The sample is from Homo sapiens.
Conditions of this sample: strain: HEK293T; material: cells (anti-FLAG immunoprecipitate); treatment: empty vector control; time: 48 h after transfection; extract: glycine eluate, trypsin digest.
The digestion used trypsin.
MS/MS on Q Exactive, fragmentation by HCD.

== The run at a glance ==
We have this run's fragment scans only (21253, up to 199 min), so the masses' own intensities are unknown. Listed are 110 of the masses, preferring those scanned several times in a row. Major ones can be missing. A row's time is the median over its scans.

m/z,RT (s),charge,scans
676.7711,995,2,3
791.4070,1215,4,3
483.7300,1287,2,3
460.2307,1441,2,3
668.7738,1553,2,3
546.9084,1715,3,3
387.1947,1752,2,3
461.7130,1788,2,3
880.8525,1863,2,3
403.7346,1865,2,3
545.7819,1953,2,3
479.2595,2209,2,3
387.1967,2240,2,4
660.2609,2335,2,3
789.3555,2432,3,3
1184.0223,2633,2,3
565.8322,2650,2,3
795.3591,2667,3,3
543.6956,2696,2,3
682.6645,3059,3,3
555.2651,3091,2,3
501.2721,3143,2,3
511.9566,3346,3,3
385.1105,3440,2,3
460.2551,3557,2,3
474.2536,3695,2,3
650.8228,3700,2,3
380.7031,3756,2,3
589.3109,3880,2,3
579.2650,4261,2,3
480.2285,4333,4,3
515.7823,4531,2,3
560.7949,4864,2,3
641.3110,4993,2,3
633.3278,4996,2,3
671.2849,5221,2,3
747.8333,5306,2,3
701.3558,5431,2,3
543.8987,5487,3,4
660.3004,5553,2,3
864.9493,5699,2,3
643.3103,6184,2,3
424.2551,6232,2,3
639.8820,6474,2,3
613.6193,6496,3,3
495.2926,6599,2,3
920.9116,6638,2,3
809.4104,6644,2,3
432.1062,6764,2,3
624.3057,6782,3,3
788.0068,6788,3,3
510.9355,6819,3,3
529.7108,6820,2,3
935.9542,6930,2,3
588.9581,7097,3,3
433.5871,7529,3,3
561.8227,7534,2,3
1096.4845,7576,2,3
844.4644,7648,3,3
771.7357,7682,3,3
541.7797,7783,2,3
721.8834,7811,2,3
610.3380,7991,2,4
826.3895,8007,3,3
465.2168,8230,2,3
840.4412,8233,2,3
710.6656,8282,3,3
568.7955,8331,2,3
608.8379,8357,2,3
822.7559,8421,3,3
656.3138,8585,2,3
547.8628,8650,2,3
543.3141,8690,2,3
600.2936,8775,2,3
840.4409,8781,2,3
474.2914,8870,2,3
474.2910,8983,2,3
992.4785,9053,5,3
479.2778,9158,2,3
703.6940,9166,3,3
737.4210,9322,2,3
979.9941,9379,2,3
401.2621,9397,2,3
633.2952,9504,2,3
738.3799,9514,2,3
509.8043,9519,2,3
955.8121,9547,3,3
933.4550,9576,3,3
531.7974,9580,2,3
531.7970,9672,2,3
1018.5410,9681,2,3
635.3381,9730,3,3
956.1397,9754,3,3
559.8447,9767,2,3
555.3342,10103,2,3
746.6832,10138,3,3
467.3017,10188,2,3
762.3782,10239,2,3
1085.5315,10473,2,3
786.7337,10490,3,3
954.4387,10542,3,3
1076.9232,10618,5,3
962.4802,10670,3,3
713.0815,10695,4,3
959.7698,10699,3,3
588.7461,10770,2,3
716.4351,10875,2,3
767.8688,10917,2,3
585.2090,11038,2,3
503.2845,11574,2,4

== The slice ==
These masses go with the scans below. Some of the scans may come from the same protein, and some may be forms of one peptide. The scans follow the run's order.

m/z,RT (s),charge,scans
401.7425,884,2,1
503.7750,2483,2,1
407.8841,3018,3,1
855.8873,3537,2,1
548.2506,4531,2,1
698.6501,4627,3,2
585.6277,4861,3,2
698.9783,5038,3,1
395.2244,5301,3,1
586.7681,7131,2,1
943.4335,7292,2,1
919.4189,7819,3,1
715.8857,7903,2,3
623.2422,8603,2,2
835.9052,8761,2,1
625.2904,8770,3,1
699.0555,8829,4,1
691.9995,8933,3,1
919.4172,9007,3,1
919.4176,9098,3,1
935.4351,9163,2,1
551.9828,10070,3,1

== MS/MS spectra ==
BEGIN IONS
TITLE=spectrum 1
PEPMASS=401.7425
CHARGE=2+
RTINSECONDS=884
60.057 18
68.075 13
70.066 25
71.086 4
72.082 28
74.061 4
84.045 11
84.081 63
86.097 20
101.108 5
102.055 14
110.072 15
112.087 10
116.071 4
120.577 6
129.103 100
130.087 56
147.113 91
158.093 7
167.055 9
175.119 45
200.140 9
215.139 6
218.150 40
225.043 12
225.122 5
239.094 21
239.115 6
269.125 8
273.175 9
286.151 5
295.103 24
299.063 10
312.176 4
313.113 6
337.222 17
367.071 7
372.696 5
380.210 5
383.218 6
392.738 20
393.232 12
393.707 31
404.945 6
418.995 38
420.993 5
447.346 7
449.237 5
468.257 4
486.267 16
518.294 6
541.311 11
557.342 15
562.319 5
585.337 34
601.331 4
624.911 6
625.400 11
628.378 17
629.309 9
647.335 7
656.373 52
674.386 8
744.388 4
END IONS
Annotation:
mz,ion
147.113,y1 +K
218.150,y2 +A
337.222,y6 2+
286.151,b2 +ER
486.267,b4 +VT
585.337,b5 +V
656.373,b6 +A
129.103,y1-H2O
130.087,y1-NH3
200.140,y2-H2O
269.125,b2-NH3
468.257,b4-H2O
102.055,a1
557.342,a5
628.378,a6
392.738,precursor-H2O 2+
393.232,precursor-NH3 2+
72.082,immonium V
74.061,immonium T
84.045,immonium E-H2O
84.081,immonium K-NH3
101.108,immonium K
112.087,immonium R-NH3
Candidate: ERVTVAK (confidence 0.99)

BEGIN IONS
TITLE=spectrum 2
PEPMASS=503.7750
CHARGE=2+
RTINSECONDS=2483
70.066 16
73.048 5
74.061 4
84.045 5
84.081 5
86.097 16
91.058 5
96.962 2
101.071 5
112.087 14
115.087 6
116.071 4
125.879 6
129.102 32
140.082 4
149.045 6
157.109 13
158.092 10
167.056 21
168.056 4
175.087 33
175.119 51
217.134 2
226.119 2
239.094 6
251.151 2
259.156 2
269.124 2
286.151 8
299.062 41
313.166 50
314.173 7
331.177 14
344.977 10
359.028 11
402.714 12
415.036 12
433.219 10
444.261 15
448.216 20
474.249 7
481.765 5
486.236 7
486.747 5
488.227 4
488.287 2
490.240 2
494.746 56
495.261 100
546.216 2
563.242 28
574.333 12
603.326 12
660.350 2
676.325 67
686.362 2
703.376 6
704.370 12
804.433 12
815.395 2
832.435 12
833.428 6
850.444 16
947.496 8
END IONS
Annotation:
mz,ion
175.119,y1 +R
259.156,y4 2+ +LTQ
574.333,y5 +G
703.376,y6 +E
850.444,y7 +F
433.219,b3 +RFE
490.240,b4 +G
603.326,b5 +L
704.370,b6 +T
832.435,b7 +Q
157.109,y1-H2O
158.092,y1-NH3
286.151,y2-NH3
833.428,y7-NH3
686.362,b6-H2O
815.395,b7-NH3
804.433,a7
495.261,precursor-NH3 2+
74.061,immonium T
84.045,immonium E-H2O
86.097,immonium L/I
101.071,immonium Q
112.087,immonium R-NH3
Candidate: RFEGLTQR (confidence 0.99)

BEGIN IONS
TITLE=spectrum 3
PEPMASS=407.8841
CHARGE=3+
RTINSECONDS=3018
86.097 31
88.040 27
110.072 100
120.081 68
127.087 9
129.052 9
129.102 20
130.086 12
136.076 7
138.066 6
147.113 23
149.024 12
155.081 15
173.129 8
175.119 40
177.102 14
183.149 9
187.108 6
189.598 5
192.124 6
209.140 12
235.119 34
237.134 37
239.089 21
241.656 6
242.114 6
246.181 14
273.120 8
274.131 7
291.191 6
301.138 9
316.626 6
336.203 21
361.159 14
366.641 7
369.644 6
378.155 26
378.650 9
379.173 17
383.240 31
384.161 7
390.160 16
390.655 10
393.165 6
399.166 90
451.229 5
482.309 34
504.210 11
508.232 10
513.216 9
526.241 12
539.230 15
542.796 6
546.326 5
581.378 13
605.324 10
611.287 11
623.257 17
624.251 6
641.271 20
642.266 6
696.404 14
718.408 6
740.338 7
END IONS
Annotation:
mz,ion
147.113,y1 +K
246.181,y2 +V
383.240,y3 +H
192.124,y3 2+
482.309,y4 +V
241.656,y4 2+
581.378,y5 +V
291.191,y5 2+
696.404,y6 +D
542.796,y10 2+
235.119,b2 +HP
379.173,b4 +GS
526.241,b5 +F
641.271,b6 +D
740.338,b7 +V
129.102,y1-H2O
130.086,y1-NH3
274.131,b3-H2O
361.159,b4-H2O
508.232,b5-H2O
623.257,b6-H2O
127.087,internal-PG-CO
155.081,internal-PG
209.140,internal-VH-CO
237.134,internal-VH
242.114,internal-PGS
336.203,internal-VVH
451.229,internal-DVVH
504.210,internal-PGSFD
88.040,immonium D
110.072,immonium H
120.081,immonium F
Candidate: HPGSFDVVHVK (confidence 0.99)

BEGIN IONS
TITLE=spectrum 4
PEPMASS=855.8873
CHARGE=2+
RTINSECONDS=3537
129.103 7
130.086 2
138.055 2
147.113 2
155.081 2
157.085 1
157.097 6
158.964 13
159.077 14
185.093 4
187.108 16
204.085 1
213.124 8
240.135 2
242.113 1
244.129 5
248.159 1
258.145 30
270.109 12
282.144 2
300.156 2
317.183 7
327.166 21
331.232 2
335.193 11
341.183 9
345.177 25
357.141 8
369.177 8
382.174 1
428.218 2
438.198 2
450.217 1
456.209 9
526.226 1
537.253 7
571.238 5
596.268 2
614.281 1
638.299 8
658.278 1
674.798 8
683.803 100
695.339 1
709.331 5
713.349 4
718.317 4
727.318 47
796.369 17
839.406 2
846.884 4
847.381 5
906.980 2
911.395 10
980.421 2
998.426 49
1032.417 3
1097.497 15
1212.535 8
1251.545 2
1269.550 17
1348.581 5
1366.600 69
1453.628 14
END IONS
Annotation:
mz,ion
147.113,y1 +K
248.159,y2 +T
335.193,y3 +S
450.217,y4 +D
537.253,y5 +S
638.299,y6 +T
709.331,y7 +A
796.369,y8 +S
911.395,y9 +D
998.426,y10 +S
1097.497,y11 +V
1212.535,y12 +D
1269.550,y13 +G
1366.600,y14 +P
683.803,y14 2+
1453.628,y15 +S
727.318,y15 2+
159.077,b2 +TG
258.145,b3 +V
345.177,b4 +S
614.281,b7 +PGD
713.349,b8 +V
129.103,y1-H2O
130.086,y1-NH3
317.183,y3-H2O
980.421,y10-H2O
1251.545,y13-H2O
1348.581,y14-H2O
674.798,y14-H2O 2+
718.317,y15-H2O 2+
240.135,b3-H2O
327.166,b4-H2O
596.268,b7-H2O
695.339,b8-H2O
846.884,precursor-H2O 2+
847.381,precursor-NH3 2+
155.081,internal-PG
157.097,internal-GV
185.093,internal-SP
187.108,internal-VS
242.113,internal-SPG
244.129,internal-GVS
270.109,internal-PGD
341.183,internal-GVSP
357.141,internal-SPGD
369.177,internal-PGDV
456.209,internal-PGDVS
571.238,internal-PGDVSD
Candidate: TGVSPGDVSDSATSDSTK (confidence 0.99)

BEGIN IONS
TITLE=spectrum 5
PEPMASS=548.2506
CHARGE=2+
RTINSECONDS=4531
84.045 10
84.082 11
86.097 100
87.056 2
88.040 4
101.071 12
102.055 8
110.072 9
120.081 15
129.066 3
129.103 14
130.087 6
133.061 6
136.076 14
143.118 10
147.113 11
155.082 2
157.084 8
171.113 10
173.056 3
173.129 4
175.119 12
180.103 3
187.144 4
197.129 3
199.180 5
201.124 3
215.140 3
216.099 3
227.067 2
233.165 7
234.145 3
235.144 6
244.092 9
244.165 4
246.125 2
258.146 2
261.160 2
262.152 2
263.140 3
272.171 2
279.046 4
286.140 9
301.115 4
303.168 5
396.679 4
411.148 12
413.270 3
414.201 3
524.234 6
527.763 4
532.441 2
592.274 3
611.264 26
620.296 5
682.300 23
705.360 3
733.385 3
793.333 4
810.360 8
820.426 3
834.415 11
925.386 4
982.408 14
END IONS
Annotation:
mz,ion
175.119,y1 +R
411.148,y3 +SC[+45.9877]
524.234,y4 +I
611.264,y5 +S
682.300,y6 +A
810.360,y7 +Q
925.386,y8 +D
982.408,y9 +G
171.113,b2 +LG
286.140,b3 +D
414.201,b4 +Q
793.333,y7-NH3
396.679,y7-H2O 2+
143.118,a2
258.146,a3
173.056,internal-GD
173.129,internal-SI-CO
201.124,internal-SI
216.099,internal-DQ-CO
244.092,internal-DQ
301.115,internal-GDQ
84.045,immonium Q-NH3
86.097,immonium L/I
88.040,immonium D
101.071,immonium Q
Candidate: LGDQASISC[+45.9877]R (confidence 0.99)

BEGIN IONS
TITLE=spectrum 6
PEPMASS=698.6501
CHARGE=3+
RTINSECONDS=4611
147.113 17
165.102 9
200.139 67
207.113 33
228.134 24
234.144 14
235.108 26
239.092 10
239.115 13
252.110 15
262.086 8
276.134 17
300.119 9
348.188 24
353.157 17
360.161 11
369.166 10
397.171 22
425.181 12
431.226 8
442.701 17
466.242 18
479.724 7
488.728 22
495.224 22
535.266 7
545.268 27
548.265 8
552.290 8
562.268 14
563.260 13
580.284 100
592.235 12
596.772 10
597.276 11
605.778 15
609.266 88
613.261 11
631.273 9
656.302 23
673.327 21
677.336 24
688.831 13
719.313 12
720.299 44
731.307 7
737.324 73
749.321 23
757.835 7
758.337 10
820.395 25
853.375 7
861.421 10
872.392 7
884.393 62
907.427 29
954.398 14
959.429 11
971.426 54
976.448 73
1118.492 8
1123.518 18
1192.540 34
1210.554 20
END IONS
Annotation:
mz,ion
147.113,y1 +K
234.144,y2 +S
348.188,y3 +N
495.224,y4 +M[+15.9949]
609.266,y5 +N
737.324,y6 +Q
369.166,y6 2+
884.393,y7 +F
442.701,y7 2+
971.426,y8 +S
1118.492,y9 +F
757.835,y13 2+
228.134,b2 +NL
466.242,b4 +TH
580.284,b5 +N
677.336,b6 +P
861.421,b8 +PS
976.448,b9 +D
488.728,b9 2+
1123.518,b10 +F
562.268,b10 2+
1210.554,b11 +S
605.778,b11 2+
431.226,y4-CH4SO
545.268,y5-CH4SO
592.235,y5-NH3
673.327,y6-CH4SO
719.313,y6-H2O
720.299,y6-NH3
360.161,y6-H2O 2+
820.395,y7-CH4SO
907.427,y8-CH4SO
954.398,y8-NH3
749.321,y13-NH3 2+
563.260,b5-NH3
959.429,b9-NH3
479.724,b9-H2O 2+
1192.540,b11-H2O
596.772,b11-H2O 2+
200.139,a2
552.290,a5
207.113,internal-FS-CO
235.108,internal-FS
239.115,internal-TH
252.110,internal-HN
262.086,internal-NM[+15.9949]
276.134,internal-FQ
300.119,internal-PSD
353.157,internal-THN
397.171,internal-PPSD
631.273,internal-PPSDFS
597.276,b11-H2O 2+ isotope
758.337,y13 2+ isotope
Candidate: NLTHNPPSDFSFQNM[+15.9949]NSK (confidence 0.99)

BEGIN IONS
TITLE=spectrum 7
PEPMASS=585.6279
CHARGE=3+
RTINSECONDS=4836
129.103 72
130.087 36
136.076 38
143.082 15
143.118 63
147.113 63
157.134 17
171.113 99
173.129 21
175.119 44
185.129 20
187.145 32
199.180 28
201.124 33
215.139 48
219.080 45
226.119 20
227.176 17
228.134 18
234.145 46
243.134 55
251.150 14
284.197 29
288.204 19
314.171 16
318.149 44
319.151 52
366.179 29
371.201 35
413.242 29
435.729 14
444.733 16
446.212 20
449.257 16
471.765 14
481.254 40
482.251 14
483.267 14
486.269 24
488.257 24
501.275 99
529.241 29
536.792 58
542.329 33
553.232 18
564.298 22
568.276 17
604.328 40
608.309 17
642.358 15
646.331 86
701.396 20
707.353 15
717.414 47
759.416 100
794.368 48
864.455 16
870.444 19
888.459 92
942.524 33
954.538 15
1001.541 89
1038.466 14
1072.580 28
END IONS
Annotation:
mz,ion
147.113,y1 +K
234.145,y2 +S
604.328,y5 +EQL
717.414,y6 +I
864.455,y7 +M[+15.9949]
481.254,y8 2+ +P
366.179,b3 +VEH
608.309,b5 +LE
794.368,b7 +EG
446.212,b8 2+ +P
1038.466,b9 +M[+15.9949]
129.103,y1-H2O
130.087,y1-NH3
449.257,y8-CH4SO 2+
201.124,a2
564.298,precursor-CH4SO 3+
Candidate: VEHLEEGPM[+15.9949]IEQLSK (confidence 0.99)

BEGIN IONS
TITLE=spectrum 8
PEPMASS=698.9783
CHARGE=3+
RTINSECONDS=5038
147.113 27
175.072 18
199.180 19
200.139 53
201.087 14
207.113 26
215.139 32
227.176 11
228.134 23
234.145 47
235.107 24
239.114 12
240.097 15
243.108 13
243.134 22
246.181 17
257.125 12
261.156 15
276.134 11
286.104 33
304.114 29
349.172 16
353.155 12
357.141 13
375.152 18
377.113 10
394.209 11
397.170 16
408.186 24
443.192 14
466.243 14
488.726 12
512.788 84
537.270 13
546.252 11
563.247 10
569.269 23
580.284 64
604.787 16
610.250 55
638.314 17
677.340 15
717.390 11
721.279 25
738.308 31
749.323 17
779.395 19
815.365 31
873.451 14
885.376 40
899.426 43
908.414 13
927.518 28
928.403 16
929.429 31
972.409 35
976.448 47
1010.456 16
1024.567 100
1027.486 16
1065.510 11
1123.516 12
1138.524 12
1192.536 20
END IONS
Compared with scan 6, this peptide measures about 0.98 Da heavier. Recurring here: scan 6's b4, b5, b6, b9, b9 2+, b10, y1 and y2. Moved by the same mass, divided by the ion's charge: that scan's y3 to 349.172, y5 to 610.250, y6 to 738.308, y7 to 885.376, y7 2+ to 443.192.
Annotation:
mz,ion
147.113,y1 +K
234.145,y2 +S
349.172,y3 +N[+0.9840]
610.250,y5 +NM[+15.9949]
738.308,y6 +Q
885.376,y7 +F
443.192,y7 2+
972.409,y8 +S
228.134,b2 +NL
466.243,b4 +TH
580.284,b5 +N
677.340,b6 +P
976.448,b9 +PSD
488.726,b9 2+
1123.516,b10 +F
546.252,y5-CH4SO
721.279,y6-NH3
908.414,y8-CH4SO
749.323,y13-H2O 2+
1192.536,b11-H2O
200.139,a2
353.155,internal-THN
377.113,internal-NM[+15.9949]N[+0.9840]
397.170,internal-PPSD
Candidate: NLTHNPPSDFSFQNM[+15.9949]N[+0.9840]SK (confidence 0.95)

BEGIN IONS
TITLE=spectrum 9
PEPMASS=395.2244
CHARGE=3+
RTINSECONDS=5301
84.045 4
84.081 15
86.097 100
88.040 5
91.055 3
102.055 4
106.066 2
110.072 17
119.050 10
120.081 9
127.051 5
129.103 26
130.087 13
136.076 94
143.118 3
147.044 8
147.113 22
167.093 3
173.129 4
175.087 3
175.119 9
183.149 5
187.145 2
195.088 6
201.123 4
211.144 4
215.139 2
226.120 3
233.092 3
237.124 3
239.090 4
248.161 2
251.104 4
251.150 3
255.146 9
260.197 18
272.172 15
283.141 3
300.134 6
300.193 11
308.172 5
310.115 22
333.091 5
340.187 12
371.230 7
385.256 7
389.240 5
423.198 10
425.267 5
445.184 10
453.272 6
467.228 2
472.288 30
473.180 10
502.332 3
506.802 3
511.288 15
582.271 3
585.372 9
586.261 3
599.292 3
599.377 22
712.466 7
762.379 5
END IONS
Annotation:
mz,ion
175.119,y1 +R
272.172,y2 +P
385.256,y3 +L
472.288,y4 +S
585.372,y5 +I
506.802,y8 2+ +KPW[+15.9949]
599.292,b5
255.146,y2-NH3
283.141,b3-NH3
582.271,b5-NH3
84.081,immonium K-NH3
86.097,immonium L/I
Candidate: GNKPW[+15.9949]ISLPR (confidence 0.70)

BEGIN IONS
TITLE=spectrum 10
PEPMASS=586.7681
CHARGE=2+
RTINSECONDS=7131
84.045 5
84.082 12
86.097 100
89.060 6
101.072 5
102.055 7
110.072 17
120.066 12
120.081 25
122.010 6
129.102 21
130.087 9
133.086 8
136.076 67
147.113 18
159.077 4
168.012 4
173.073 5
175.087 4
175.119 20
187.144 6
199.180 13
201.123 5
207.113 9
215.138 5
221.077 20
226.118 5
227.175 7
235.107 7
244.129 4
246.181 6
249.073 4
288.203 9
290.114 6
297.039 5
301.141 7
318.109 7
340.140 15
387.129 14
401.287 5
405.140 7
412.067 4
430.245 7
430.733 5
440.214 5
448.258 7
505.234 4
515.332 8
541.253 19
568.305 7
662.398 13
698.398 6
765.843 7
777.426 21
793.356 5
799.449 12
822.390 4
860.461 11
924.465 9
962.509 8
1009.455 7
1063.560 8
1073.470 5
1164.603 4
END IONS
Annotation:
mz,ion
175.119,y1 +R
288.203,y2 +I
401.287,y3 +I
515.332,y4 +N
662.398,y5 +F
777.426,y6 +D
924.465,y7 +M[+15.9949]
249.073,b2 +VC[+45.9877]
860.461,y7-CH4SO
1009.455,y8-CH4SO
221.077,a2
412.067,internal-C[+45.9877]M[+15.9949]D
86.097,immonium L/I
120.081,immonium F
Candidate: VC[+45.9877]M[+15.9949]DFNIIR (confidence 0.99)

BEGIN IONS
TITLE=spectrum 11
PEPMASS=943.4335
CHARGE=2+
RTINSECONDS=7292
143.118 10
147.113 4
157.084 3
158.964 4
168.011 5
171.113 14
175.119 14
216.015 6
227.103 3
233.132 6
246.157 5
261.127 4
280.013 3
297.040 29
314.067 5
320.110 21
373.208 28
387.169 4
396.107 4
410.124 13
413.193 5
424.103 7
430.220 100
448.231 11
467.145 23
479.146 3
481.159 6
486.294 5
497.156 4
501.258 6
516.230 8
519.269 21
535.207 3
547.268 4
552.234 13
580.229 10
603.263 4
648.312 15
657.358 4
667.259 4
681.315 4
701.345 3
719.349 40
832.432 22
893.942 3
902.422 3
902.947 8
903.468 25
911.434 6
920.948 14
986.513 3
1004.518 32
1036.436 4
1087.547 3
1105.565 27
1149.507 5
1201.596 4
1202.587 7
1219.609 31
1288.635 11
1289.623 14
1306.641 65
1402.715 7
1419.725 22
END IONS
Annotation:
mz,ion
175.119,y1 +R
246.157,y2 +A
448.231,y3 +W[+15.9949]
519.269,y4 +A
648.312,y5 +E
719.349,y6 +A
832.432,y7 +I
903.468,y8 +A
1004.518,y9 +T
1105.565,y10 +T
1219.609,y11 +N
1306.641,y12 +S
1419.725,y13 +L
171.113,b2 +AV
320.110,b3 +C[+45.9877]
467.145,b4 +M[+15.9949]
580.229,b5 +L
667.259,b6 +S
430.220,y3-H2O
501.258,y4-H2O
986.513,y9-H2O
1087.547,y10-H2O
1201.596,y11-H2O
1202.587,y11-NH3
1288.635,y12-H2O
1289.623,y12-NH3
516.230,b5-CH4SO
603.263,b6-CH4SO
1036.436,b10-H2O
1149.507,b11-H2O
143.118,a2
552.234,a5
911.434,precursor-CH4SO 2+
233.132,internal-M[+15.9949]L-CO
261.127,internal-M[+15.9949]L
297.040,internal-C[+45.9877]M[+15.9949]
396.107,internal-VC[+45.9877]M[+15.9949]
410.124,internal-C[+45.9877]M[+15.9949]L
497.156,internal-C[+45.9877]M[+15.9949]LS
Candidate: AVC[+45.9877]M[+15.9949]LSNTTAIAEAW[+15.9949]AR (confidence 0.90)

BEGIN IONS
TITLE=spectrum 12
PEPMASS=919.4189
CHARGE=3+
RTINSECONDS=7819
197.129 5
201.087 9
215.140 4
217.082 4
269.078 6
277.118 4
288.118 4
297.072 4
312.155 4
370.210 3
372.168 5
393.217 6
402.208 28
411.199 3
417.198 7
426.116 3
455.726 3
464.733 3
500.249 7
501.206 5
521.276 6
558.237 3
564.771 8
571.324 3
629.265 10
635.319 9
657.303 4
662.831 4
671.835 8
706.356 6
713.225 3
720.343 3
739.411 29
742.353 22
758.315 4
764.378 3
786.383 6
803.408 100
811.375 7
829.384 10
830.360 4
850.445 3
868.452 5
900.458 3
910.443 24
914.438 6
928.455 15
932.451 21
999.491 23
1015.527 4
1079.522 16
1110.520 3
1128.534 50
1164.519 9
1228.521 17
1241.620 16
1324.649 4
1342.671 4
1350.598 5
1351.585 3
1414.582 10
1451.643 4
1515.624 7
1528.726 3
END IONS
Annotation:
mz,ion
393.217,y3 +M[+15.9949]VK
521.276,y4 +Q
635.319,y5 +N
706.356,y6 +A
803.408,y7 +P
402.208,y7 2+
932.451,y8 +E
1079.522,y9 +F
1228.521,y10 +C[+45.9877]
1414.582,y12 +N[+0.9840]A
1515.624,y13 +T
758.315,y13 2+
372.168,b3 +AYH
501.206,b4 +E
629.265,b5 +Q
742.353,b6 +L
829.384,b7 +S
928.455,b8 +V
464.733,b8 2+
999.491,b9 +A
500.249,b9 2+
1128.534,b10 +E
564.771,b10 2+
1241.620,b11 +I
1342.671,b12 +T
671.835,b12 2+
1528.726,b14 +N[+0.9840]A
571.324,y5-CH4SO
739.411,y7-CH4SO
786.383,y7-NH3
370.210,y7-CH4SO 2+
868.452,y8-CH4SO
914.438,y8-H2O
1015.527,y9-CH4SO
1164.519,y10-CH4SO
811.375,b7-H2O
910.443,b8-H2O
455.726,b8-H2O 2+
1110.520,b10-H2O
1324.649,b12-H2O
662.831,b12-H2O 2+
720.343,b13-H2O 2+
830.360,b15-H2O 2+
900.458,a8
197.129,internal-IT-H2O
201.087,internal-AE
215.140,internal-IT
217.082,internal-TN[+0.9840]
269.078,internal-C[+45.9877]F-CO
277.118,internal-FE
288.118,internal-TN[+0.9840]A
297.072,internal-C[+45.9877]F
411.199,internal-PANQ
426.116,internal-C[+45.9877]FE
558.237,internal-PANQM[+15.9949]
657.303,internal-PANQM[+15.9949]V
Candidate: AYHEQLSVAEITN[+0.9840]AC[+45.9877]FEPANQM[+15.9949]VK (confidence 0.95)

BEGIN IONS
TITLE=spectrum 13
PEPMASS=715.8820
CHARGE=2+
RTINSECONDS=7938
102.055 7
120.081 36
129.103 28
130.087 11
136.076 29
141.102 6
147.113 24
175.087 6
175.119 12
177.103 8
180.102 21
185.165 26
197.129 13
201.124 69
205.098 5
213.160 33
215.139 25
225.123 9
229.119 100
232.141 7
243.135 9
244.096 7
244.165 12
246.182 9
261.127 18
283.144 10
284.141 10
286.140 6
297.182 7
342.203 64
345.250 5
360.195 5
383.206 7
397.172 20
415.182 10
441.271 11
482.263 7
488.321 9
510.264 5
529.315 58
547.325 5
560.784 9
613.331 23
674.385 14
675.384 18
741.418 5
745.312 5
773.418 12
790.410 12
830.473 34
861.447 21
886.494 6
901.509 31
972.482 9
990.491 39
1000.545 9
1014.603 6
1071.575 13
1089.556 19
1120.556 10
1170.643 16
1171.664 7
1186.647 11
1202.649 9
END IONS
Annotation:
mz,ion
147.113,y1 +K
246.182,y2 +V
345.250,y3 +V
547.325,y4 +W[+15.9949]
675.384,y6 +GA
790.410,y7 +D
861.447,y8 +A
990.491,y9 +E
1089.556,y10 +V
1202.649,y11 +L
229.119,b2 +DI
342.203,b3 +L
441.271,b4 +V
129.103,y1-H2O
130.087,y1-NH3
529.315,y4-H2O
972.482,y9-H2O
201.124,a2
415.182,internal-VEAD
102.055,immonium E
Candidate: DILVEADGAW[+15.9949]VVK (confidence 0.90)

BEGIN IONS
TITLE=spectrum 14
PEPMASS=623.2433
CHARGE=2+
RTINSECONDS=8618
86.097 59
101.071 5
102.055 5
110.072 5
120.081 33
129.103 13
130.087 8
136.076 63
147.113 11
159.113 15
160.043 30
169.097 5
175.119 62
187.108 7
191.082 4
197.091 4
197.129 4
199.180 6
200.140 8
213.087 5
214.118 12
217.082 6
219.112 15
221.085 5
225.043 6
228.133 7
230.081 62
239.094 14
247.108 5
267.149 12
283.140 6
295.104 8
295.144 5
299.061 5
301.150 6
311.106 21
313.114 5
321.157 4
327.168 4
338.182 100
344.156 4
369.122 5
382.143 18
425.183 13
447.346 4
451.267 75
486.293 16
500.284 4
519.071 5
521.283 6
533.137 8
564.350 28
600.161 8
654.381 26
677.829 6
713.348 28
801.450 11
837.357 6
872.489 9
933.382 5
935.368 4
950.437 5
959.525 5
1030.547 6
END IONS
Annotation:
mz,ion
175.119,y1 +R
338.182,y2 +Y
451.267,y3 +L
564.350,y4 +L
713.348,y5 +C[+45.9877]
311.106,b2 +YM[+15.9949]
382.143,b3 +A
533.137,b4 +C[+47.9847]
321.157,y2-NH3
247.108,b2-CH4SO
519.071,internal-M[+15.9949]AC[+47.9847]C[+45.9877]
86.097,immonium L/I
136.076,immonium Y
Candidate: YM[+15.9949]AC[+47.9847]C[+45.9877]LLYR (confidence 0.90)

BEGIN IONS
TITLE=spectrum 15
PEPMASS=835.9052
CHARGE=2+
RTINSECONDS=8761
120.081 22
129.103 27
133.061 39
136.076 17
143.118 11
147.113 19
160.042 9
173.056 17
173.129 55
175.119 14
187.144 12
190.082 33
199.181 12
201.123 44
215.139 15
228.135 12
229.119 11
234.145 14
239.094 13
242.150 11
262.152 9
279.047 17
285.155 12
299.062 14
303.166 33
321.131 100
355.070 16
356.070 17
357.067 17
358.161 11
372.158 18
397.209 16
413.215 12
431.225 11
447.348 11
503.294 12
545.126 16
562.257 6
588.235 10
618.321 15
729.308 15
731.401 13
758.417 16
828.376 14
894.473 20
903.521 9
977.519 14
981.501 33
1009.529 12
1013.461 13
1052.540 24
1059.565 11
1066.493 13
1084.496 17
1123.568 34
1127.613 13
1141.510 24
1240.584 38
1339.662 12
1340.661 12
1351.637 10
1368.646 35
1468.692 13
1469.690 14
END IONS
Annotation:
mz,ion
133.061,y1 +N
190.082,y2 +G
303.166,y3 +I
431.225,y4 +Q
279.047,b2 +EC[+45.9877]
729.308,b6
828.376,b7 +V
1013.461,b9 +GQ
1084.496,b10 +A
1141.510,b11 +G
1240.584,b12 +V
1368.646,b13 +Q
173.056,y2-NH3
285.155,y3-H2O
413.215,y4-H2O
1066.493,b10-H2O
562.257,b11-H2O 2+
228.135,internal-AGV
Candidate: EC[+45.9877]ISIHVGQAGVQIGN (confidence 0.99)

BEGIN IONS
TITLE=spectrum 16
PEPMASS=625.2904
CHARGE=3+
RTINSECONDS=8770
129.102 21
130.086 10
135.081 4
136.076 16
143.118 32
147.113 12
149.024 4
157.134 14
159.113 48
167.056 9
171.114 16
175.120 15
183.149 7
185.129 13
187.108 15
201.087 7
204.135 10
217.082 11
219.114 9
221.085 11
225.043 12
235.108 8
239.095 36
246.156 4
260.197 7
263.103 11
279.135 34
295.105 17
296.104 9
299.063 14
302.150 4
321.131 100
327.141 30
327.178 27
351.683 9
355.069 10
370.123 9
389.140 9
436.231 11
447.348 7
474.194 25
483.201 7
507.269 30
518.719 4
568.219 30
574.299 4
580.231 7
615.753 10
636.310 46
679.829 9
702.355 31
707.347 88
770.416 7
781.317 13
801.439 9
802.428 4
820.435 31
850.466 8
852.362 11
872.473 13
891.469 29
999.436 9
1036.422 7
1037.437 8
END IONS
Against scan 11, this peptide measures about 12.00 Da lighter. Shared peaks include that scan's b2, b5, y1 and y2. Moved by the same mass: that scan's y3 to 436.231, y4 to 507.269, y5 to 636.310, y6 to 707.347, y7 to 820.435.
Annotation:
mz,ion
175.120,y1 +R
246.156,y2 +A
436.231,y3 +W[+3.9949]
507.269,y4 +A
636.310,y5 +E
707.347,y6 +A
820.435,y7 +I
891.469,y8 +A
171.114,b2 +AV
580.231,b5 +C[+45.9877]M[+15.9949]L
781.317,b7 +SN
802.428,y7-H2O
1036.422,b10-H2O
143.118,a2
Candidate: AVC[+45.9877]M[+15.9949]LSNTTAIAEAW[+3.9949]AR (confidence 0.90)

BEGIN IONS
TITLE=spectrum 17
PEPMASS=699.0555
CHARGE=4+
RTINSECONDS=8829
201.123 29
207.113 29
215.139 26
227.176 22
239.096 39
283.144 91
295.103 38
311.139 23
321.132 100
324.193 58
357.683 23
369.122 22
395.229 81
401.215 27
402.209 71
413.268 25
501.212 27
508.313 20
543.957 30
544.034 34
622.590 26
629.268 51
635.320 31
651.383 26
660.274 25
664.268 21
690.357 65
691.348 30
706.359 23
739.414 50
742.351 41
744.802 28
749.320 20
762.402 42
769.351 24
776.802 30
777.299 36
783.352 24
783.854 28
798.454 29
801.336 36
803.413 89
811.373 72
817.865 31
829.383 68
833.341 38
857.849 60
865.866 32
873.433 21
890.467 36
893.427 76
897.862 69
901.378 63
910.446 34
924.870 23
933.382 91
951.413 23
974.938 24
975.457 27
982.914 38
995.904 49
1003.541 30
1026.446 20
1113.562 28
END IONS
Annotation: no ion series assigned
Candidate: no confident match

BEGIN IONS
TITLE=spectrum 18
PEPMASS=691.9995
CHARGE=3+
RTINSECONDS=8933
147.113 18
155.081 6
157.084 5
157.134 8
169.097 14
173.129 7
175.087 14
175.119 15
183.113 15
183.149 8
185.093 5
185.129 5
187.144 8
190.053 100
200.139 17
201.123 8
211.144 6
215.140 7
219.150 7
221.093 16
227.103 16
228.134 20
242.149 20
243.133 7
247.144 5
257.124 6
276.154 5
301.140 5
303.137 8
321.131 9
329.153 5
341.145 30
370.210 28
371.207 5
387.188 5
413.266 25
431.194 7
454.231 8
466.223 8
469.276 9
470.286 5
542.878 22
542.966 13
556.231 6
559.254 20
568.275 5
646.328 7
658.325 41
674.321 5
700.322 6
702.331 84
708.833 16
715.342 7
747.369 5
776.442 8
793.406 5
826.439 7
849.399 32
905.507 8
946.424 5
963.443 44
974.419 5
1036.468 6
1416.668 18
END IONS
Annotation:
mz,ion
147.113,y1 +K
276.154,y2 +E
702.331,y6
849.399,y7 +F
963.443,y8 +N
1416.668,y12
708.833,y12 2+
190.053,b1 +[+42.0106]-M[+15.9949]
303.137,b2 +L
431.194,b3 +Q
559.254,b4 +Q
658.325,b5 +V
387.188,y3-H2O
700.322,y12-NH3 2+
169.097,internal-PA
200.139,internal-QV-CO
227.103,internal-PE
228.134,internal-QV
242.149,internal-LQ
257.124,internal-QQ
341.145,internal-PEN
370.210,internal-LQQ
454.231,internal-QVPE
469.276,internal-LQQV
568.275,internal-PENIN
715.342,internal-PENINF
Candidate: [+42.0106]-M[+15.9949]LQQVPENINFPAEEEK (confidence 0.99)

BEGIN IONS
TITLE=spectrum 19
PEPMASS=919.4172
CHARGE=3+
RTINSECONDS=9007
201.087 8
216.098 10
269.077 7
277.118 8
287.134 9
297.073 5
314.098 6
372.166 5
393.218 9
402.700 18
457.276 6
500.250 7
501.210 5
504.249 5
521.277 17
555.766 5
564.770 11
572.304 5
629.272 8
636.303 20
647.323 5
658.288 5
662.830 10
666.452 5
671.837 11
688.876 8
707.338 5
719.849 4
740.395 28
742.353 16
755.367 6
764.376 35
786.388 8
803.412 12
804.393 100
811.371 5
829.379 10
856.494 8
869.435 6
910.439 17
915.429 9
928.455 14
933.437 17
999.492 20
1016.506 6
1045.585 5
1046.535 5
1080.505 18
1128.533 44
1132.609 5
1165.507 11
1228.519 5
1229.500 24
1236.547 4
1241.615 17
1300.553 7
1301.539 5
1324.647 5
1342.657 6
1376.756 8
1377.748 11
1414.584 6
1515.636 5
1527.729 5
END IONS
The same precursor as scan 12, but 20 min later. A modification may sit on another residue here, which would move the fragments between the two sites. Recurring here: scan 12's b10 2+, b11, b12, b12 2+, y3, y4, y12 and y13.
Annotation:
mz,ion
393.218,y3 +M[+15.9949]VK
521.277,y4 +Q
636.303,y5 +N[+0.9840]
707.338,y6 +A
804.393,y7 +P
402.700,y7 2+
933.437,y8 +E
1080.505,y9 +F
1229.500,y10 +C[+45.9877]
1414.584,y12 +NA
1515.636,y13 +T
372.166,b3 +AYH
501.210,b4 +E
629.272,b5 +Q
742.353,b6 +L
829.379,b7 +S
928.455,b8 +V
999.492,b9 +A
500.250,b9 2+
1128.533,b10 +E
564.770,b10 2+
1241.615,b11 +I
1342.657,b12 +T
671.837,b12 2+
764.376,b14 2+ +NA
457.276,y4-CH4SO
504.249,y4-NH3
572.304,y5-CH4SO
740.395,y7-CH4SO
869.435,y8-CH4SO
915.429,y8-H2O
1016.506,y9-CH4SO
1165.507,y10-CH4SO
1236.547,y11-CH4SO
811.371,b7-H2O
910.439,b8-H2O
555.766,b10-H2O 2+
1324.647,b12-H2O
662.830,b12-H2O 2+
719.849,b13-H2O 2+
755.367,b14-H2O 2+
201.087,internal-AE
216.098,internal-TN
269.077,internal-C[+45.9877]F-CO
277.118,internal-FE
287.134,internal-TNA
297.073,internal-C[+45.9877]F
658.288,internal-PAN[+0.9840]QM[+15.9949]V
Candidate: AYHEQLSVAEITNAC[+45.9877]FEPAN[+0.9840]QM[+15.9949]VK (confidence 0.98)

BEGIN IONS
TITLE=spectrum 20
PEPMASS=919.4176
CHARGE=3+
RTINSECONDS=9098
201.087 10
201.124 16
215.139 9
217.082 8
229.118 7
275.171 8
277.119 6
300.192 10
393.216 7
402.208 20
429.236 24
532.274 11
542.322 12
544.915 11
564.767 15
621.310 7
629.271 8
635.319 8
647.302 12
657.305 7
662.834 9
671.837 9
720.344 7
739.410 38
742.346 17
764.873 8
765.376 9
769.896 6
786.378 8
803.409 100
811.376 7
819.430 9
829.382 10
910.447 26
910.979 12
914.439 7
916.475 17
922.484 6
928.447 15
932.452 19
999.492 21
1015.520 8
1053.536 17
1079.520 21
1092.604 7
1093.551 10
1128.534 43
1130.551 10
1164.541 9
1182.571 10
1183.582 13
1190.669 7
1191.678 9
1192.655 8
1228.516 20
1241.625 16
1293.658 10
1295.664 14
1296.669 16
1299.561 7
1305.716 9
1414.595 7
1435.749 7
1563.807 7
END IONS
Same precursor as scan 19, but 2 min later. A modification may sit on another residue here, which would move the fragments between the two sites. Shared peaks include scan 19's b8, b9, b10, b10 2+, b11, b12 2+, y3 and y12.
Annotation:
mz,ion
393.216,y3 +M[+15.9949]VK
635.319,y5 +NQ
803.409,y7 +PA
402.208,y7 2+
932.452,y8 +E
1079.520,y9 +F
1228.516,y10 +C[+45.9877]
1299.561,y11 +A
1414.595,y12 +N[+0.9840]
629.271,b5
742.346,b6 +L
829.382,b7 +S
928.447,b8 +V
999.492,b9 +A
1128.534,b10 +E
564.767,b10 2+
1241.625,b11 +I
621.310,b11 2+
671.837,b12 2+ +T
764.873,b14 2+ +N[+0.9840]A
739.410,y7-CH4SO
786.378,y7-NH3
914.439,y8-H2O
1015.520,y9-CH4SO
811.376,b7-H2O
910.447,b8-H2O
662.834,b12-H2O 2+
720.344,b13-H2O 2+
201.087,internal-AE
201.124,internal-LS
215.139,internal-IT
217.082,internal-TN[+0.9840]
277.119,internal-FE
300.192,internal-LSV
657.305,internal-PANQM[+15.9949]V
765.376,b14 2+ isotope
Candidate: AYHEQLSVAEITN[+0.9840]AC[+45.9877]FEPANQM[+15.9949]VK (confidence 0.98)

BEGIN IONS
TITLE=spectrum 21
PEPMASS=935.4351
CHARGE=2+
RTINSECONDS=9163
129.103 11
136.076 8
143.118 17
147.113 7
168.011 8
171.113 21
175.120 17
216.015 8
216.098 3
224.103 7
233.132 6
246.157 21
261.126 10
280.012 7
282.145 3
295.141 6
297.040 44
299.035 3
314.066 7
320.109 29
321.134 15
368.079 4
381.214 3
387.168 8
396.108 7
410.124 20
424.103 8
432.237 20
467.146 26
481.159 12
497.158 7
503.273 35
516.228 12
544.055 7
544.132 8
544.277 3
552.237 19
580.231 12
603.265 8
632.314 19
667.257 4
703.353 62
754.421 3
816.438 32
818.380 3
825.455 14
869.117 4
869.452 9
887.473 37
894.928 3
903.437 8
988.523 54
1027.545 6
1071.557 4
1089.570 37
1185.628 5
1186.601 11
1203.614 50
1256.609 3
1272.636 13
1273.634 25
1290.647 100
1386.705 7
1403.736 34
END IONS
Relative to scan 11, this peptide measures about 16.00 Da lighter. Recurring here: that scan's b2, b3, b4, b5, b6, y1 and y2. Shifted by that mass: that scan's y3 to 432.237, y4 to 503.273, y5 to 632.314, y6 to 703.353, y7 to 816.438.
Annotation:
mz,ion
175.120,y1 +R
246.157,y2 +A
432.237,y3 +W
503.273,y4 +A
632.314,y5 +E
703.353,y6 +A
816.438,y7 +I
887.473,y8 +A
988.523,y9 +T
1089.570,y10 +T
1203.614,y11 +N
1290.647,y12 +S
1403.736,y13 +L
171.113,b2 +AV
320.109,b3 +C[+45.9877]
467.146,b4 +M[+15.9949]
580.231,b5 +L
667.257,b6 +S
1071.557,y10-H2O
1272.636,y12-H2O
1386.705,y13-NH3
516.228,b5-CH4SO
603.265,b6-CH4SO
143.118,a2
552.237,a5
903.437,precursor-CH4SO 2+
216.098,internal-NT
233.132,internal-M[+15.9949]L-CO
261.126,internal-M[+15.9949]L
297.040,internal-C[+45.9877]M[+15.9949]
387.168,internal-EAW
396.108,internal-VC[+45.9877]M[+15.9949]
410.124,internal-C[+45.9877]M[+15.9949]L
497.158,internal-C[+45.9877]M[+15.9949]LS
Candidate: AVC[+45.9877]M[+15.9949]LSNTTAIAEAWAR (confidence 0.99)

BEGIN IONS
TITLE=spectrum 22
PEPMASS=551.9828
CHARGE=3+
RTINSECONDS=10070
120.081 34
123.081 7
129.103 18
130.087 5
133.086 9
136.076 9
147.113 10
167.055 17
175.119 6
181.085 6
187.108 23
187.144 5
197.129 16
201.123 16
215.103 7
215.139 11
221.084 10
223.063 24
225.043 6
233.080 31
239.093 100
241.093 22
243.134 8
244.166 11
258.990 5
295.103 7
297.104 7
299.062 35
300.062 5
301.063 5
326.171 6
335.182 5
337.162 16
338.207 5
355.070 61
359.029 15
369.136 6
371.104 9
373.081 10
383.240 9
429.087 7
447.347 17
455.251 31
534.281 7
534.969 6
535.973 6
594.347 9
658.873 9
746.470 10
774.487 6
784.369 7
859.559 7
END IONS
Annotation:
mz,ion
147.113,y1 +K
383.240,y3 +HV
746.470,y6 +IIH
859.559,y7 +L
594.347,y11 2+
658.873,y12 2+ +E
338.207,b3 +[-17.0265]-QIL
129.103,y1-H2O
130.087,y1-NH3
197.129,a2
Candidate: [-17.0265]-QILEDAAALIIHHVK (confidence 0.75)

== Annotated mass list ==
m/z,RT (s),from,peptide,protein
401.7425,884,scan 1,ERVTVAK,STK38L
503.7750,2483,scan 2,RFEGLTQR,STK38L
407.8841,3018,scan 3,HPGSFDVVHVK,RPS4X (or a close relative)
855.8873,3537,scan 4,TGVSPGDVSDSATSDSTK,ARHGAP21
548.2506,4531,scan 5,LGDQASISC[+45.9877]R,-
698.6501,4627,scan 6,NLTHNPPSDFSFQNM[+15.9949]NSK,STK38L
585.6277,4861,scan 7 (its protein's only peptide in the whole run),VEHLEEGPM[+15.9949]IEQLSK,MRPL42 (rests on one peptide)
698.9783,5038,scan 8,NLTHNPPSDFSFQNM[+15.9949]N[+0.9840]SK,STK38L
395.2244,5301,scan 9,GNKPW[+15.9949]ISLPR (uncertain),"RPS4X (or a close relative), if the peptide is right"
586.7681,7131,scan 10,VC[+45.9877]M[+15.9949]DFNIIR,IARS1
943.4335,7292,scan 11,AVC[+45.9877]M[+15.9949]LSNTTAIAEAW[+15.9949]AR,TUBA1B (or a close relative)
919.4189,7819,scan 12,AYHEQLSVAEITN[+0.9840]AC[+45.9877]FEPANQM[+15.9949]VK,TUBA1B (or a close relative)
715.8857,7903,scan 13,DILVEADGAW[+15.9949]VVK,STK38L
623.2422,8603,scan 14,YM[+15.9949]AC[+47.9847]C[+45.9877]LLYR,TUBA1B (or a close relative)
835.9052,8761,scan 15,EC[+45.9877]ISIHVGQAGVQIGN,TUBA1B (or a close relative)
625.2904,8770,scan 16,AVC[+45.9877]M[+15.9949]LSNTTAIAEAW[+3.9949]AR,TUBA1B (or a close relative)
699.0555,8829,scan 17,unknown,-
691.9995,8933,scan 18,[+42.0106]-M[+15.9949]LQQVPENINFPAEEEK,IARS1
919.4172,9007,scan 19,AYHEQLSVAEITNAC[+45.9877]FEPAN[+0.9840]QM[+15.9949]VK,TUBA1B (or a close relative)
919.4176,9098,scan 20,AYHEQLSVAEITN[+0.9840]AC[+45.9877]FEPANQM[+15.9949]VK,TUBA1B (or a close relative)
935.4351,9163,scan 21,AVC[+45.9877]M[+15.9949]LSNTTAIAEAWAR,TUBA1B (or a close relative)
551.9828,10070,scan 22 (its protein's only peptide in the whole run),[-17.0265]-QILEDAAALIIHHVK (uncertain),"SIN3A, if the peptide is right (rests on one peptide)"

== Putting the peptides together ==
- Scans 1, 2, 6, 8 and 13: 4 peptides of Serine/threonine-protein kinase 38-like (STK38L, Q9Y2H1). These scans cover residues 19-25, 140-152, 249-266 and 445-452 of its 464 residues.
- Scans 10 and 18: 2 peptides of Isoleucine--tRNA ligase, cytoplasmic (IARS1, P41252). These scans cover residues 1-17 and 335-343 of its 1262 residues.
- Scans 11, 12, 14, 15, 16, 19, 20 and 21: 4 peptides of Tubulin alpha-1B chain (TUBA1B, P68363). These scans cover residues 3-18, 281-304, 312-320 and 374-390 of its 451 residues. Each could also come from a close relative.